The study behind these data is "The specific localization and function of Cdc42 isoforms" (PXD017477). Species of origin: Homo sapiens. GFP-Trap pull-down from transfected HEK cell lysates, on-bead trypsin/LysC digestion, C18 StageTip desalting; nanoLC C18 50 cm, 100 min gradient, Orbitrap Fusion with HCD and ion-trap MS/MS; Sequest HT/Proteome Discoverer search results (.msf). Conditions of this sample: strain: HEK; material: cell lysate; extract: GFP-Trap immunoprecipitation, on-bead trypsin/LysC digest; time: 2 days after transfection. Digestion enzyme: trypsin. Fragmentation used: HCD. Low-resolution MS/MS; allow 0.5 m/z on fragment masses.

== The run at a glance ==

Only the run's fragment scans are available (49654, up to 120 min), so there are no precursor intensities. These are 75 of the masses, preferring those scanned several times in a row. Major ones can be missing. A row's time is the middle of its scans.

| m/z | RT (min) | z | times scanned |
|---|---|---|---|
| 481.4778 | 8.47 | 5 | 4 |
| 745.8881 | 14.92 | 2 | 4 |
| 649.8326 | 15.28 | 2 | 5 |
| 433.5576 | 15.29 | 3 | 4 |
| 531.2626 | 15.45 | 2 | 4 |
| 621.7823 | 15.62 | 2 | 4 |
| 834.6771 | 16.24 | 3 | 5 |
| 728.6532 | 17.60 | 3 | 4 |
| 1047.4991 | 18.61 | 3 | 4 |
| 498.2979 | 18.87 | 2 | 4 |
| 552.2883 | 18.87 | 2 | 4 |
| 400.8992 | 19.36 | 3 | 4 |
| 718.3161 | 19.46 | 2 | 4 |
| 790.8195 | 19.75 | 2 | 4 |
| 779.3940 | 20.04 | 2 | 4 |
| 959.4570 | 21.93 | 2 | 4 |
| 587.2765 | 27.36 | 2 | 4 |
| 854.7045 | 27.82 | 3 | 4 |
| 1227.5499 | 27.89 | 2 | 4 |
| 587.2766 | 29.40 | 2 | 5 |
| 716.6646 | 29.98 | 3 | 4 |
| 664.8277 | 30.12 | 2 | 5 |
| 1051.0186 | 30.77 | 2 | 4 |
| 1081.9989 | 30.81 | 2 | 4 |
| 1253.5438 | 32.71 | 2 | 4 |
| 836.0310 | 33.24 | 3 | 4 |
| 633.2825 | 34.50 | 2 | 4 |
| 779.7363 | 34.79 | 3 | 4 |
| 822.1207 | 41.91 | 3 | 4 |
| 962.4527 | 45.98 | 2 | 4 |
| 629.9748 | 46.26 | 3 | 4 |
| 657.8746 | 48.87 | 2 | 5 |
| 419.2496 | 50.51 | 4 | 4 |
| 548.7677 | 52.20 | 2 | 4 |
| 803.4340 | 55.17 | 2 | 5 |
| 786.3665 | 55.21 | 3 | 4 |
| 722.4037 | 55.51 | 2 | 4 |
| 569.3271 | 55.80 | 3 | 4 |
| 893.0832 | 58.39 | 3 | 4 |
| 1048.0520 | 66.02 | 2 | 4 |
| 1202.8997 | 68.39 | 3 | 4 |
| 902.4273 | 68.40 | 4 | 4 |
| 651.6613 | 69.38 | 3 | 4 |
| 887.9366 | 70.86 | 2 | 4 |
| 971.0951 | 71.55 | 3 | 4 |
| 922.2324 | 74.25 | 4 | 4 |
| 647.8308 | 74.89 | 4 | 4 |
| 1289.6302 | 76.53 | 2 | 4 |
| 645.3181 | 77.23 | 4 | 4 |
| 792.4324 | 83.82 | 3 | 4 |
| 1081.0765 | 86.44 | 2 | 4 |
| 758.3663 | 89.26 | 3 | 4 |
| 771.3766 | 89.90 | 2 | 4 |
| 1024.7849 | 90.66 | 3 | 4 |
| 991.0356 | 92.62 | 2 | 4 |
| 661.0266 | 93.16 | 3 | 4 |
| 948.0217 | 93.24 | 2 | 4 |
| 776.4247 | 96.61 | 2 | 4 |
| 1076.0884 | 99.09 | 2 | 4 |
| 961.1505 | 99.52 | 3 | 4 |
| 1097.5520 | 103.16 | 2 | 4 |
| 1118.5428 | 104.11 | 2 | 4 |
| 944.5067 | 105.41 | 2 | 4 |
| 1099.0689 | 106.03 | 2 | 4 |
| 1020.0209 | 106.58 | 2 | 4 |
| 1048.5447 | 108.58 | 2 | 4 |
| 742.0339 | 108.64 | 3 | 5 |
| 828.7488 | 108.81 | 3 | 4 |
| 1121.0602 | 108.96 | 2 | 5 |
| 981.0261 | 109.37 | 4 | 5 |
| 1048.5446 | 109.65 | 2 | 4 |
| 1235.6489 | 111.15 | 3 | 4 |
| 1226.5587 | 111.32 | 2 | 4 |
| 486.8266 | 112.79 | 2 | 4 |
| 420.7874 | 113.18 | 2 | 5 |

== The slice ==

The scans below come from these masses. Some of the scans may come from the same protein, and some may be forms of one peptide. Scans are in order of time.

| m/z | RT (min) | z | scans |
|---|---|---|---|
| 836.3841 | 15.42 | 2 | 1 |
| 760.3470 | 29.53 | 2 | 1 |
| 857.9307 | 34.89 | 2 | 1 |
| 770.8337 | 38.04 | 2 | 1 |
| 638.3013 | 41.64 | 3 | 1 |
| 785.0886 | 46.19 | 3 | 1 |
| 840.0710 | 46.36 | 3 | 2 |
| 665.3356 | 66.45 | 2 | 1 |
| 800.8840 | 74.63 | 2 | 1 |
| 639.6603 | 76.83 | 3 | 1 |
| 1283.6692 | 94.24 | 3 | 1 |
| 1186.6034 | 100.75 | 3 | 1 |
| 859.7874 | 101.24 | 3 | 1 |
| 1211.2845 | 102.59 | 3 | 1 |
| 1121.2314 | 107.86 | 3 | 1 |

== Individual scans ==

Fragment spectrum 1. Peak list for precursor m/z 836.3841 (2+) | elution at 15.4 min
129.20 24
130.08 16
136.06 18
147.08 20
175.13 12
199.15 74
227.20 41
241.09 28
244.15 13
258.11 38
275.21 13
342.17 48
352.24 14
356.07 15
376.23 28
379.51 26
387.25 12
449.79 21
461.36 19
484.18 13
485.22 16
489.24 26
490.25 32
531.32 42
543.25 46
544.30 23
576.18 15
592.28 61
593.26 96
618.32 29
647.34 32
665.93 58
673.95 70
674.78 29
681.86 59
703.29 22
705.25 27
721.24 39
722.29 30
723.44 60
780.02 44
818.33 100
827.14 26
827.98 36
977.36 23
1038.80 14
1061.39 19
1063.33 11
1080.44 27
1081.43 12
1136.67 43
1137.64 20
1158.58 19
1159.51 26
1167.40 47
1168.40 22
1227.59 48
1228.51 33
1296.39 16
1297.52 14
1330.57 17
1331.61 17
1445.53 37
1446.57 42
Assigned peaks:
* 199.15 = a2
* 592.28 = b5
* 723.44 = y12^2+
* 665.93 = y11^2+
* 342.17 = b3
* 1167.40 = y10
* 780.02 = y13^2+
* 227.20 = b2
* 258.11 = y2-NH3
* 1445.53 = y12
* 647.34 = y5
* 376.23 = y3
* 1080.44 = y9
* 489.24 = y8^2+
* 977.36 = y8
* 1168.40 = y10 13C
* 147.08 = y1
* 136.06 = Imm-Y
* 1331.61 = y11 13C
* 1330.57 = y11
* 1296.39 = b11
* 1297.52 = b11 13C
* 275.21 = y2
* 1081.43 = y9 13C
* 1063.33 = y9-NH3
Top hit: ILDYSCSQDRDTQK
Certainty: 90%
Other possibilities: -
Protein: Ubiquitin carboxyl-terminal hydrolase 9X (USP9X, Q93008)

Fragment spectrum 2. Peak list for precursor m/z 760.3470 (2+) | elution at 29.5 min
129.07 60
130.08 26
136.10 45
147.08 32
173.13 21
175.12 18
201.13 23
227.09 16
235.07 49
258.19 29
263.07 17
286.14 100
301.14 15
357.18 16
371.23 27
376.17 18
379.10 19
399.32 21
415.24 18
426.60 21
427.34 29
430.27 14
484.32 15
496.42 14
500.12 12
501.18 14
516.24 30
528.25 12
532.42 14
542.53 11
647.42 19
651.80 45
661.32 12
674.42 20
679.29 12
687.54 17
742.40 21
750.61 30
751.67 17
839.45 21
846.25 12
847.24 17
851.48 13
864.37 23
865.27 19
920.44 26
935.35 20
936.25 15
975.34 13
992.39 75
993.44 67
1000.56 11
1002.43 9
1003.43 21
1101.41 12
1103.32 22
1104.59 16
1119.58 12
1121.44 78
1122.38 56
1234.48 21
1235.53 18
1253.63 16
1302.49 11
Assigned peaks:
* 286.14 = b3
* 1121.44 = y10
* 992.39 = y9
* 129.07 = y1-H2O
* 1122.38 = y10 13C
* 136.10 = Imm-Y
* 147.08 = y1
* 516.24 = y4
* 258.19 = a3 or y2-H2O
* 371.23 = a4
* 864.37 = y7
* 742.40 = a8
* 399.32 = b4
* 173.13 = b2
* 1234.48 = y11
* 674.42 = y12^2+
* 935.35 = y8
* 379.10 = y3
* 1235.53 = y11 13C
* 936.25 = y8 13C
* 679.29 = y5
* 528.25 = b5
* 661.32 = y5-H2O
Top hit: GDLLEGANAYHCEK
Certainty: 90%
Other possibilities: -
Protein: Ubiquitin carboxyl-terminal hydrolase 9X (USP9X, Q93008) (or a close relative)

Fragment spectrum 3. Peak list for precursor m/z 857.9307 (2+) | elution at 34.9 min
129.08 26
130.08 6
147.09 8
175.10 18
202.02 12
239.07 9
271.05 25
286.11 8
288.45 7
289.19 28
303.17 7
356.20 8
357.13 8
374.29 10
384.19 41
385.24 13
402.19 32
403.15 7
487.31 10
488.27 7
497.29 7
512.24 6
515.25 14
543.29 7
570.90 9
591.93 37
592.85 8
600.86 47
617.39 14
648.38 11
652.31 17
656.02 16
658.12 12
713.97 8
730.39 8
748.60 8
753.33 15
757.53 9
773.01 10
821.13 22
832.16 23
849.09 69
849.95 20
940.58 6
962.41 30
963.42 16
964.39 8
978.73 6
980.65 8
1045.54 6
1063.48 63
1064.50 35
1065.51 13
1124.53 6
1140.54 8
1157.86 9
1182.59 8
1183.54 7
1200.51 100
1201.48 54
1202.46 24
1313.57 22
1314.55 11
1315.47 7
Assigned peaks:
* 1200.51 = y10
* 849.09 = precursor-H2O^2+
* 1063.48 = y9
* 1201.48 = y10 13C
* 600.86 = y10^2+
* 384.19 = b4-H2O or y3-H2O
* 591.93 = y10-H2O^2+
* 1064.50 = y9 13C
* 402.19 = y3 or b4
* 962.41 = y8
* 289.19 = b3
* 271.05 = b3-H2O
* 1313.57 = b12 or y11
* 175.10 = y1
* 652.31 = b6
* 963.42 = y8 13C
* 753.33 = b7
* 515.25 = b5
* 617.39 = y5
* 202.02 = b2
* 648.38 = y11-H2O^2+ or b12-H2O^2+
* 487.31 = a5
* 757.53 = y13^2+
* 730.39 = y6
* 1182.59 = y10-H2O
* 713.97 = y12^2+
* 286.11 = y2-NH3
* 303.17 = y2
* 497.29 = b5-H2O
* 1045.54 = y9-H2O
* 512.24 = y4-H2O
Top hit: SNSLIHTECLSQVQR
Certainty: 90%
Other possibilities: -
Protein: Origin recognition complex subunit 4 (ORC4, O43929)

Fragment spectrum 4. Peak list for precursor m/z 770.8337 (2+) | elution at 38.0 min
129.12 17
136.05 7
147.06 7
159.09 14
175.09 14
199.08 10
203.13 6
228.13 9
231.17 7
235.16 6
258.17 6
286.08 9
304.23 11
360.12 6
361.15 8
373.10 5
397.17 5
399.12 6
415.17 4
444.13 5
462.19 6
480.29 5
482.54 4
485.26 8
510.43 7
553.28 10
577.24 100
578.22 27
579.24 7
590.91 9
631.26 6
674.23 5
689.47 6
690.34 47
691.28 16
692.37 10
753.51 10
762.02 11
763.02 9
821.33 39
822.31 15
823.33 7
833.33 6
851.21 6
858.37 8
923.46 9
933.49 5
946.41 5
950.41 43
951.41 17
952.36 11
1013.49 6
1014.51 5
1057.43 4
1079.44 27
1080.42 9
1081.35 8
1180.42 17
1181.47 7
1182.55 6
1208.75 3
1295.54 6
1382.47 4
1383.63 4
Assigned peaks:
* 577.24 = y5
* 690.34 = y6
* 950.41 = y8
* 821.33 = y7
* 578.22 = y5 13C
* 1079.44 = y9
* 1180.42 = y10
* 951.41 = y8 13C
* 691.28 = y6 13C
* 822.31 = y7 13C
* 175.09 = y1
* 159.09 = b2
* 762.02 = precursor-H2O^2+
* 1080.42 = y9 13C
* 228.13 = b3-H2O
* 590.91 = y10^2+
* 361.15 = b4
* 1181.47 = y10 13C
* 851.21 = b8
* 360.12 = y3-NH3
* 1295.54 = y11
* 258.17 = y2-H2O
* 833.33 = b8-H2O
* 444.13 = b5-H2O
* 946.41 = b9-H2O
* 480.29 = y4
* 1382.47 = y12
Top hit: ASSDTEEMLPCTTR
Certainty: 90%
Other possibilities: -
Protein: Rotatin (RTTN, Q86VV8)

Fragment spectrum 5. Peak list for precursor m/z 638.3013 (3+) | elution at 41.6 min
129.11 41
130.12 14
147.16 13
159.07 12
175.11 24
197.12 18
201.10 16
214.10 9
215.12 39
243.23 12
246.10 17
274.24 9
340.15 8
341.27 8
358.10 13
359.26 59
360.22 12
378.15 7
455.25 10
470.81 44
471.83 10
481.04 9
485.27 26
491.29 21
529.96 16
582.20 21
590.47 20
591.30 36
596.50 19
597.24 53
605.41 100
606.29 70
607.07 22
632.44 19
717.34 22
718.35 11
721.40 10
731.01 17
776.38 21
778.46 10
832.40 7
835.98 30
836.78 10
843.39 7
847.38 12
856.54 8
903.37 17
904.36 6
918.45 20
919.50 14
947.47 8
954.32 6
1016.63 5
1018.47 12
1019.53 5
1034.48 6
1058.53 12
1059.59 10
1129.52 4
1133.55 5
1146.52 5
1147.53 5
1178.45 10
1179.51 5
Assigned peaks:
* 359.26 = y6^2+
* 215.12 = a2
* 835.98 = y14^2+
* 175.11 = y1
* 717.34 = y6
* 491.29 = y4
* 632.44 = precursor-H2O^3+
* 246.10 = y4^2+
* 358.10 = b3
* 1018.47 = y9
* 243.23 = b2
* 718.35 = y6 13C
* 778.46 = y13^2+
* 1178.45 = b10-H2O
* 455.25 = b4-H2O
* 481.04 = y12^3+
* 947.47 = y8
* 340.15 = b3-H2O
* 832.40 = y7
* 1146.52 = y10
* 1019.53 = y9 13C
* 1147.53 = y10 13C
* 1129.52 = y10-NH3
Top hit: EIDDFFKADDPESTKR
Certainty: 99%
Other possibilities: -
Protein: Ubiquitin-protein ligase E3B (UBE3B, Q7Z3V4)

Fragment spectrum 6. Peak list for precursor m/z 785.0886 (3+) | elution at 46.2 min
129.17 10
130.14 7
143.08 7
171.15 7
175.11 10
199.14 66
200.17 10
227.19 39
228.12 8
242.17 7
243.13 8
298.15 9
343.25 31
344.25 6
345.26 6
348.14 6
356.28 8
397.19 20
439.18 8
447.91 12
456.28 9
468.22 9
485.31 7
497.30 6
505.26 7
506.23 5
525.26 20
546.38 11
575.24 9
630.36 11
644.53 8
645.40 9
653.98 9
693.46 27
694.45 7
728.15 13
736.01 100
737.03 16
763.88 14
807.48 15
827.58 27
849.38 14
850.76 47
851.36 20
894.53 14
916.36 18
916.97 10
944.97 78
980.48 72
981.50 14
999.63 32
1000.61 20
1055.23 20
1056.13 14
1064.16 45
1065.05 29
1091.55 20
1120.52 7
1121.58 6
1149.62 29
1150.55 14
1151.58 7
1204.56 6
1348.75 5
Assigned peaks:
* 199.14 = a2
* 1064.16 = y20^2+
* 227.19 = b2
* 999.63 = y19^2+
* 343.25 = y3
* 1149.62 = y11
* 827.58 = y16^2+
* 851.36 = b8-NH3
* 894.53 = y8
* 1150.55 = y11 13C
* 447.91 = y8^2+
* 630.36 = y12-H2O^2+
* 129.17 = y1-H2O
* 575.24 = y11^2+
* 456.28 = y4
* 356.28 = b3
* 1120.52 = y21^2+
* 1204.56 = b11
* 1348.75 = y13
Top hit: LLESQEPAHAQPASPQNVLPVK
Certainty: 90%
Other possibilities: -
Protein: Ubiquitin-protein ligase E3B (UBE3B, Q7Z3V4)

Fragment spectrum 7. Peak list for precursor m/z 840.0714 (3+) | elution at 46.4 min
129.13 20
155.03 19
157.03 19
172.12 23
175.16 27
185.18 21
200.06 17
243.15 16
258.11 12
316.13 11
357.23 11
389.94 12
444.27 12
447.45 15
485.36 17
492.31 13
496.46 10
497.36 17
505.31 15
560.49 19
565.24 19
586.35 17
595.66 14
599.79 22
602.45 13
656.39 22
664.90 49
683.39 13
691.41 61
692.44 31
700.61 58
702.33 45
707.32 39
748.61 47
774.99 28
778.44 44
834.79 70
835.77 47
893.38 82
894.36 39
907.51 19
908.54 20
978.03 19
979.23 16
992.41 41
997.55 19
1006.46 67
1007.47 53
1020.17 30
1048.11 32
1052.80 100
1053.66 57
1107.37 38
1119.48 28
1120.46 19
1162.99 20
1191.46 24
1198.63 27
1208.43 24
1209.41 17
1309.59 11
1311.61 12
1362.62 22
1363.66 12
Assigned peaks:
* 893.38 = y8
* 1006.46 = y9
* 691.41 = b14-H2O^2+
* 700.61 = b14^2+
* 1007.47 = y9 13C
* 664.90 = b13^2+
* 778.44 = y7
* 992.41 = b10-NH3
* 894.36 = y8 13C
* 707.32 = y6
* 1119.48 = y10
* 175.16 = y1
* 1191.46 = y23^2+
* 1362.62 = y13
* 1162.99 = y22^2+
* 565.24 = b5
* 157.03 = y1-H2O
* 1120.46 = y10 13C
* 560.49 = y10^2+
* 505.31 = b10^2+
* 389.94 = y7^2+
* 1363.66 = y13 13C
Top hit: HGKELGGESNFGDALLDAGESMKR
Certainty: 99%
Other possibilities: -
Protein: Endophilin-A2 (SH3GL1, Q99961)

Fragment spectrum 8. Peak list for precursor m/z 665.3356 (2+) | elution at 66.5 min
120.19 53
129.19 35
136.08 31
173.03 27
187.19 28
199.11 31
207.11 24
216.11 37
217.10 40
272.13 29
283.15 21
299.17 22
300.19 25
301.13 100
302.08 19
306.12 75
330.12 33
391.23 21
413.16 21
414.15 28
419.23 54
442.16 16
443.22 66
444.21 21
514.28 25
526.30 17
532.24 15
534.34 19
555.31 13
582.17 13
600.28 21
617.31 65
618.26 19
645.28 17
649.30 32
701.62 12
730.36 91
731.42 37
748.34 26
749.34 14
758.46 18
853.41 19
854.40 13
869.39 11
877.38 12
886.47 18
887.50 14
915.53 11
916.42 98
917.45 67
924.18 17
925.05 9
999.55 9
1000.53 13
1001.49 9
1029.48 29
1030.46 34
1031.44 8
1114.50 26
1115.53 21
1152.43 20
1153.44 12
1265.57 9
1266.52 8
Assigned peaks:
* 301.13 = b3
* 916.42 = y8
* 730.36 = y7
* 917.45 = y8 13C
* 443.22 = y4
* 617.31 = y6
* 731.42 = y7 13C
* 1029.48 = y9
* 414.15 = b4
* 173.03 = b2
* 514.28 = y5
* 444.21 = y4 13C
* 283.15 = b3-H2O
* 600.28 = b5
* 618.26 = y6 13C
* 582.17 = b5-H2O
* 869.39 = b8-H2O
Top hit: DGQLWLCAPQAK
Certainty: 90%
Other possibilities: -
Protein: Ubiquitin carboxyl-terminal hydrolase 9X (USP9X, Q93008) (or a close relative)

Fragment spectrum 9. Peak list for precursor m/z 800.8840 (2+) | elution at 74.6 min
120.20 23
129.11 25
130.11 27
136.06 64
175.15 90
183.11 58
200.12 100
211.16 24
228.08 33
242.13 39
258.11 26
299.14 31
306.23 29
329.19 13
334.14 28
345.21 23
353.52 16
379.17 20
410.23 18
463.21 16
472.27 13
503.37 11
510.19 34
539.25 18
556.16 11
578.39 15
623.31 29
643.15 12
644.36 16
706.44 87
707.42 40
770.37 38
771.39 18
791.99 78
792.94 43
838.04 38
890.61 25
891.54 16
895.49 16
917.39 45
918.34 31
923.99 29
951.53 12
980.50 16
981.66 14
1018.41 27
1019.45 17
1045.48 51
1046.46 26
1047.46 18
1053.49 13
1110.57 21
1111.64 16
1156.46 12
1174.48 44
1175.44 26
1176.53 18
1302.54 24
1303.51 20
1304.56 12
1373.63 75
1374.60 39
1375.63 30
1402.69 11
Assigned peaks:
* 200.12 = a2
* 175.15 = y1
* 791.99 = precursor-H2O^2+
* 1373.63 = y11
* 1045.48 = y8
* 917.39 = y7
* 1174.48 = y9
* 1374.60 = y11 13C
* 770.37 = y6
* 510.19 = y4
* 228.08 = b2
* 299.14 = b3
* 918.34 = y7 13C
* 623.31 = y5
* 1175.44 = y9 13C
* 258.11 = y2-H2O
* 1046.46 = y8 13C
* 211.16 = b2-NH3
* 1302.54 = y10
* 120.20 = Imm-F
* 1303.51 = y10 13C
* 379.17 = y3
* 539.25 = b5-NH3
* 771.39 = y6 13C
* 410.23 = b4-NH3
* 1156.46 = y9-H2O
* 556.16 = b5
Top hit: QVAQEQFFLMCTR
Certainty: 90%
Other possibilities: -
Protein: Ubiquitin carboxyl-terminal hydrolase 9X (USP9X, Q93008)

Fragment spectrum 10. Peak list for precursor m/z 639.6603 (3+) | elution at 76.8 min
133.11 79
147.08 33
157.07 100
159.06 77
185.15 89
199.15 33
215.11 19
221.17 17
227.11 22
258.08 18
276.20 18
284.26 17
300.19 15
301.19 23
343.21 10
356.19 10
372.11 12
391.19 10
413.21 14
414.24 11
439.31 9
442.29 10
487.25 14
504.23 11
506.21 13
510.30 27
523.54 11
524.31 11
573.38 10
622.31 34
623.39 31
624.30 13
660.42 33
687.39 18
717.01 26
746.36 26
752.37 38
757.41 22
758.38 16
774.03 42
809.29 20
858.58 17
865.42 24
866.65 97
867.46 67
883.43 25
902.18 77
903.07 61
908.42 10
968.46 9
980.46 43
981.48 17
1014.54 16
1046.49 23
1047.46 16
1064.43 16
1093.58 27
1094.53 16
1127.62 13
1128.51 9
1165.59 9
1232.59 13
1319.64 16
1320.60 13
Assigned peaks:
* 157.07 = a2
* 866.65 = y14^2+
* 185.15 = b2
* 902.18 = y15^2+
* 159.06 = Imm-W
* 774.03 = y13^2+
* 147.08 = y1
* 660.42 = y11^2+
* 746.36 = y7
* 717.01 = y12^2+
* 883.43 = y8
* 865.42 = y8-H2O
* 1046.49 = y9
* 1047.46 = y9 13C
* 1319.64 = y11
* 487.25 = y4
* 1232.59 = y10
* 1320.60 = y11 13C
* 442.29 = y8^2+
* 343.21 = a3
* 356.19 = y3-NH3
Top hit: IAWNLSWYHGSDNLLK
Certainty: 99%
Other possibilities: -
Protein: Rotatin (RTTN, Q86VV8)

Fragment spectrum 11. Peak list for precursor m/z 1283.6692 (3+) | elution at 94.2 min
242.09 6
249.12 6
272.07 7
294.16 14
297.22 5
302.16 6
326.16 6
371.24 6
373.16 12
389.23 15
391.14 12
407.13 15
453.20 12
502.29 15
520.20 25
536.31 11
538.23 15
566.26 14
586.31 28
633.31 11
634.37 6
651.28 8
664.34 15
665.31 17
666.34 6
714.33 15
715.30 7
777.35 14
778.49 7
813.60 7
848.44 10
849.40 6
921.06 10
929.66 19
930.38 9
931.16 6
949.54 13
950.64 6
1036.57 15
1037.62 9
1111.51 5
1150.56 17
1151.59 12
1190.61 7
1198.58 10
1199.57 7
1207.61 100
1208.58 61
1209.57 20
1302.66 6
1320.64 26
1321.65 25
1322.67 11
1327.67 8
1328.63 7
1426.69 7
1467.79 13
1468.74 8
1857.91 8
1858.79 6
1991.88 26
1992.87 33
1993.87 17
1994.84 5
Assigned peaks:
* 1207.61 = b11
* 664.34 = y18^3+
* 389.23 = y3
* 502.29 = y4
* 407.13 = b4
* 777.35 = b7
* 848.44 = y24^3+
* 930.38 = b18^2+
* 1190.61 = y11-H2O
* 778.49 = b7 13C
* 1426.69 = b27^2+
* 302.16 = b3-H2O
* 242.09 = y2-H2O
* 371.24 = y3-H2O
Top hit: MTSSKIEM[Oxidation]PGEVKADPAALM[Oxidation]ASLHLLPSPTPNLEIK
Certainty: 55%
Other possibilities: M[Oxidation]TSSKIEM[Oxidation]PGEVKADPAALMASLHLLPSPTPNLEIK (prob. 15%); M[Oxidation]TSSKIEMPGEVKADPAALM[Oxidation]ASLHLLPSPTPNLEIK (prob. 10%)
Protein: Retinal dehydrogenase 2 (ALDH1A2, O94788)

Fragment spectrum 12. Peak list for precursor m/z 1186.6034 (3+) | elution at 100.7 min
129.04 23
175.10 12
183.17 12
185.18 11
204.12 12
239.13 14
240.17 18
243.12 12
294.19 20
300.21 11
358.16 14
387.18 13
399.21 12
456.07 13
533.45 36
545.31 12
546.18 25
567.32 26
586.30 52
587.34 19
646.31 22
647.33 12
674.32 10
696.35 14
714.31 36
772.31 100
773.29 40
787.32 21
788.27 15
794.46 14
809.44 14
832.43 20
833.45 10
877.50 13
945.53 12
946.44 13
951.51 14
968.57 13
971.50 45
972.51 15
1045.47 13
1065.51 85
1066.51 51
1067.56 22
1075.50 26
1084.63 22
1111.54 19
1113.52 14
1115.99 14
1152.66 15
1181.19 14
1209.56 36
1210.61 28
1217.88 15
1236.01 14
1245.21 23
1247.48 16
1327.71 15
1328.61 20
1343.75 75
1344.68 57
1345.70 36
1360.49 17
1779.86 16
Assigned peaks:
* 772.31 = y7
* 1065.51 = y10
* 1343.75 = b26^2+
* 1066.51 = y10 13C
* 971.50 = y28^3+
* 773.29 = y7 13C
* 533.45 = y10^2+
* 1209.56 = y12
* 1210.61 = y12 13C
* 546.18 = y5
* 129.04 = y1-H2O
* 646.31 = b6
* 1152.66 = y11
* 794.46 = b15^2+
* 968.57 = y9
* 1045.47 = b20-NH3^2+ or b20-H2O^2+
* 204.12 = y2
* 647.33 = b6 13C
* 300.21 = y3-NH3
Top hit: SICVDQNKPLFITAGLDSFGQIGSPPVPENDIGK as its M+1 isotope
Certainty: 65%
Other possibilities: SICVDQNKPLFITAGLDSFGQ[+0.9840]IGSPPVPENDIGK (prob. 15%)
Protein: Cytoplasmic dynein 2 light intermediate chain 1 (DYNC2LI1, Q8TCX1), if the peptide is right

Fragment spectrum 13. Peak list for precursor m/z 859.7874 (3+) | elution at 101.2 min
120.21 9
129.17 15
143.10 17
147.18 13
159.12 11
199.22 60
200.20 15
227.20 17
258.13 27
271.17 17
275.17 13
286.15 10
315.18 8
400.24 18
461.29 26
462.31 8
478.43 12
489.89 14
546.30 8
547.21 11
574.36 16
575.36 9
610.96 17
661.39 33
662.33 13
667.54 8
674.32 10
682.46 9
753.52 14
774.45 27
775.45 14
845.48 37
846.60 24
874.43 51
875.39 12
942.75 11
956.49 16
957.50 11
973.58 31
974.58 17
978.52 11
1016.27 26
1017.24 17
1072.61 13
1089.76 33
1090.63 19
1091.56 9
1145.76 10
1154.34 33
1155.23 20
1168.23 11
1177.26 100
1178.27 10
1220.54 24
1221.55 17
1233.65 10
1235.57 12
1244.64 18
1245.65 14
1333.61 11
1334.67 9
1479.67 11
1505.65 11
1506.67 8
Assigned peaks:
* 845.48 = y7
* 661.39 = y5
* 1154.34 = y19^2+
* 1089.76 = y18^2+
* 973.58 = y8
* 258.13 = y2-NH3
* 774.45 = y6
* 1016.27 = y17^2+
* 461.29 = y3
* 1220.54 = b10
* 846.60 = y7 13C
* 1244.64 = y11
* 400.24 = b4
* 1221.55 = b10 13C
* 610.96 = b10^2+
* 143.10 = b2
* 271.17 = b3
* 974.58 = y8 13C
* 956.49 = y8-NH3
* 574.36 = y4
* 129.17 = y1-H2O
* 753.52 = b13^2+
* 775.45 = y6 13C
* 1245.65 = y11 13C
* 489.89 = b8^2+
* 147.18 = y1
* 1072.61 = y9
* 662.33 = y5 13C
* 275.17 = y2
* 547.21 = b5
* 1505.65 = b13
* 942.75 = y16^2+
* 159.12 = Imm-W
* 1333.61 = b11
* 978.52 = b8
* 957.50 = y8-NH3 13C
* 1334.67 = b11 13C
* 120.21 = Imm-F
* 462.31 = y3 13C
* 546.30 = b9^2+
* 1506.67 = b13 13C
* 667.54 = b11^2+
Top hit: AAQEFFQRLELGDVQALSLWQK
Certainty: 99%
Other possibilities: -
Protein: Probable arginine--tRNA ligase, mitochondrial (RARS2, Q5T160)

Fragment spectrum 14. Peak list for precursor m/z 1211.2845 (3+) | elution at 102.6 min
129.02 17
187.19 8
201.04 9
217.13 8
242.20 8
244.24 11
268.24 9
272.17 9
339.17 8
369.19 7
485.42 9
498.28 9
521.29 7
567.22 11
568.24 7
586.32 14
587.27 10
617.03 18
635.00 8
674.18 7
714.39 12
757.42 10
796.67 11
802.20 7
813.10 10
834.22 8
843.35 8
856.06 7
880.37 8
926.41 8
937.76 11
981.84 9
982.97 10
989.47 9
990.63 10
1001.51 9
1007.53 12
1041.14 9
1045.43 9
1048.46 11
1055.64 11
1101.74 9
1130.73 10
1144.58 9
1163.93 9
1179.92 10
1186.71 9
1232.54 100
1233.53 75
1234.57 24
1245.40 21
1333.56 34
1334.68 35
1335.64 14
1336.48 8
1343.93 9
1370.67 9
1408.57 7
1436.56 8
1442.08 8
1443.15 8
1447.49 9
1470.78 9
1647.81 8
Assigned peaks:
* 1232.54 = y12
* 1233.53 = y12 13C
* 1334.68 = y13 13C
* 1333.56 = y13
* 617.03 = y12^2+
* 1007.53 = b19^2+
* 1048.46 = y10
* 757.42 = y7
* 1144.58 = y33^3+
* 1101.74 = y32^3+ or y22^2+
* 201.04 = b2
* 843.35 = b8-H2O or y8-NH3
* 1647.81 = b15
Top hit: LSEMSVTLLRDPSMSPLGVATLTPSSTCPSLVEGR
Certainty: 90%
Other possibilities: -
Protein: Kinesin-like protein KIF1A (KIF1A, Q12756)

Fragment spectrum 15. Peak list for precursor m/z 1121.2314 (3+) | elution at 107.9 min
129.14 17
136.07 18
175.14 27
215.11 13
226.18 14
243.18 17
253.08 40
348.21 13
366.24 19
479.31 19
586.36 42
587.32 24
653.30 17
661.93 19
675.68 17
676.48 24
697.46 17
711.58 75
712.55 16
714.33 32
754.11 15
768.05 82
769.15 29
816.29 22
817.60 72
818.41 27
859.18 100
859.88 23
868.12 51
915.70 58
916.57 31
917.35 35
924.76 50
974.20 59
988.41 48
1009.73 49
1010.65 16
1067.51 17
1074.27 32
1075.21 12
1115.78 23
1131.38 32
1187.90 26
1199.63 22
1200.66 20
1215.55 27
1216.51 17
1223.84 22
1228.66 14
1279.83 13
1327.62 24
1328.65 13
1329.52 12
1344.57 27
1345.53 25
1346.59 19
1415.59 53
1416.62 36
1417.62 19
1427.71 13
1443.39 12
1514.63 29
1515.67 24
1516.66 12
Assigned peaks:
* 859.18 = b15-H2O^2+
* 768.05 = b13^2+
* 711.58 = b12^2+
* 817.60 = b14^2+
* 974.20 = b17^2+
* 915.70 = b16-H2O^2+
* 1415.59 = y12
* 868.12 = b15^2+
* 924.76 = b16^2+
* 1009.73 = b18^2+
* 988.41 = y8
* 253.08 = b2
* 1416.62 = y12 13C
* 917.35 = y7
* 1074.27 = b19^2+
* 1131.38 = b20^2+
* 1514.63 = y13
* 1215.55 = y10
* 1344.57 = y11
* 175.14 = y1
* 1187.90 = b21^2+
* 1345.53 = y11 13C
* 1515.67 = y13 13C
* 1327.62 = y11-NH3
* 816.29 = y6
* 479.31 = b4
* 366.24 = b3
* 136.07 = Imm-Y
* 653.30 = y5
* 1216.51 = y10 13C
* 1328.65 = y11-NH3 13C
* 348.21 = b3-H2O
Top hit: HDLINQLQHNHALVTLVAENLATYMESMR
Certainty: 99%
Other possibilities: -
Protein: Ubiquitin carboxyl-terminal hydrolase 9X (USP9X, Q93008)

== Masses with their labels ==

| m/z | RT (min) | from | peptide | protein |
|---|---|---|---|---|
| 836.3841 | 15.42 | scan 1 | ILDYSCSQDRDTQK | USP9X |
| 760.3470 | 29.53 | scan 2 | GDLLEGANAYHCEK | USP9X (or a close relative) |
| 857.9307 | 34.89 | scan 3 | SNSLIHTECLSQVQR | ORC4 |
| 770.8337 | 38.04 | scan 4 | ASSDTEEMLPCTTR | RTTN |
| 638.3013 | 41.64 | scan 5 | EIDDFFKADDPESTKR | UBE3B |
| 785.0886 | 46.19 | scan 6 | LLESQEPAHAQPASPQNVLPVK | UBE3B |
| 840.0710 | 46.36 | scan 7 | HGKELGGESNFGDALLDAGESMKR | SH3GL1 |
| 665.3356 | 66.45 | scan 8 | DGQLWLCAPQAK | USP9X (or a close relative) |
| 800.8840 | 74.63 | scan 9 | QVAQEQFFLMCTR | USP9X |
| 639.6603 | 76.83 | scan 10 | IAWNLSWYHGSDNLLK | RTTN |
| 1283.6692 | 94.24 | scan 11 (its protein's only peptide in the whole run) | MTSSKIEM[Oxidation]PGEVKADPAALM[Oxidation]ASLHLLPSPTPNLEIK (site uncertain) | ALDH1A2 (rests on one peptide) |
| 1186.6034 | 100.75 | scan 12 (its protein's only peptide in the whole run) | SICVDQNKPLFITAGLDSFGQIGSPPVPENDIGK as its M+1 isotope (uncertain) | DYNC2LI1, if the peptide is right (rests on one peptide) |
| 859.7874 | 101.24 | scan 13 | AAQEFFQRLELGDVQALSLWQK | RARS2 |
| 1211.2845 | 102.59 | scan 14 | LSEMSVTLLRDPSMSPLGVATLTPSSTCPSLVEGR | KIF1A |
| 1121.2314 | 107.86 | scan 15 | HDLINQLQHNHALVTLVAENLATYMESMR | USP9X |

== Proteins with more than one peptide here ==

- Scans 1, 2, 8, 9 and 15: 5 peptides of Ubiquitin carboxyl-terminal hydrolase 9X (USP9X, Q93008). These scans cover residues 535-548, 600-628, 667-678, 1330-1342 and 1760-1773 of its 2554 residues. 2 of the peptides could also come from a close relative.
- Scans 4 and 10: 2 peptides of Rotatin (RTTN, Q86VV8). These scans cover residues 743-756 and 1023-1038 of its 2226 residues.
- Scans 5 and 6: 2 peptides of Ubiquitin-protein ligase E3B (UBE3B, Q7Z3V4). These scans cover residues 56-71 and 406-427 of its 1068 residues.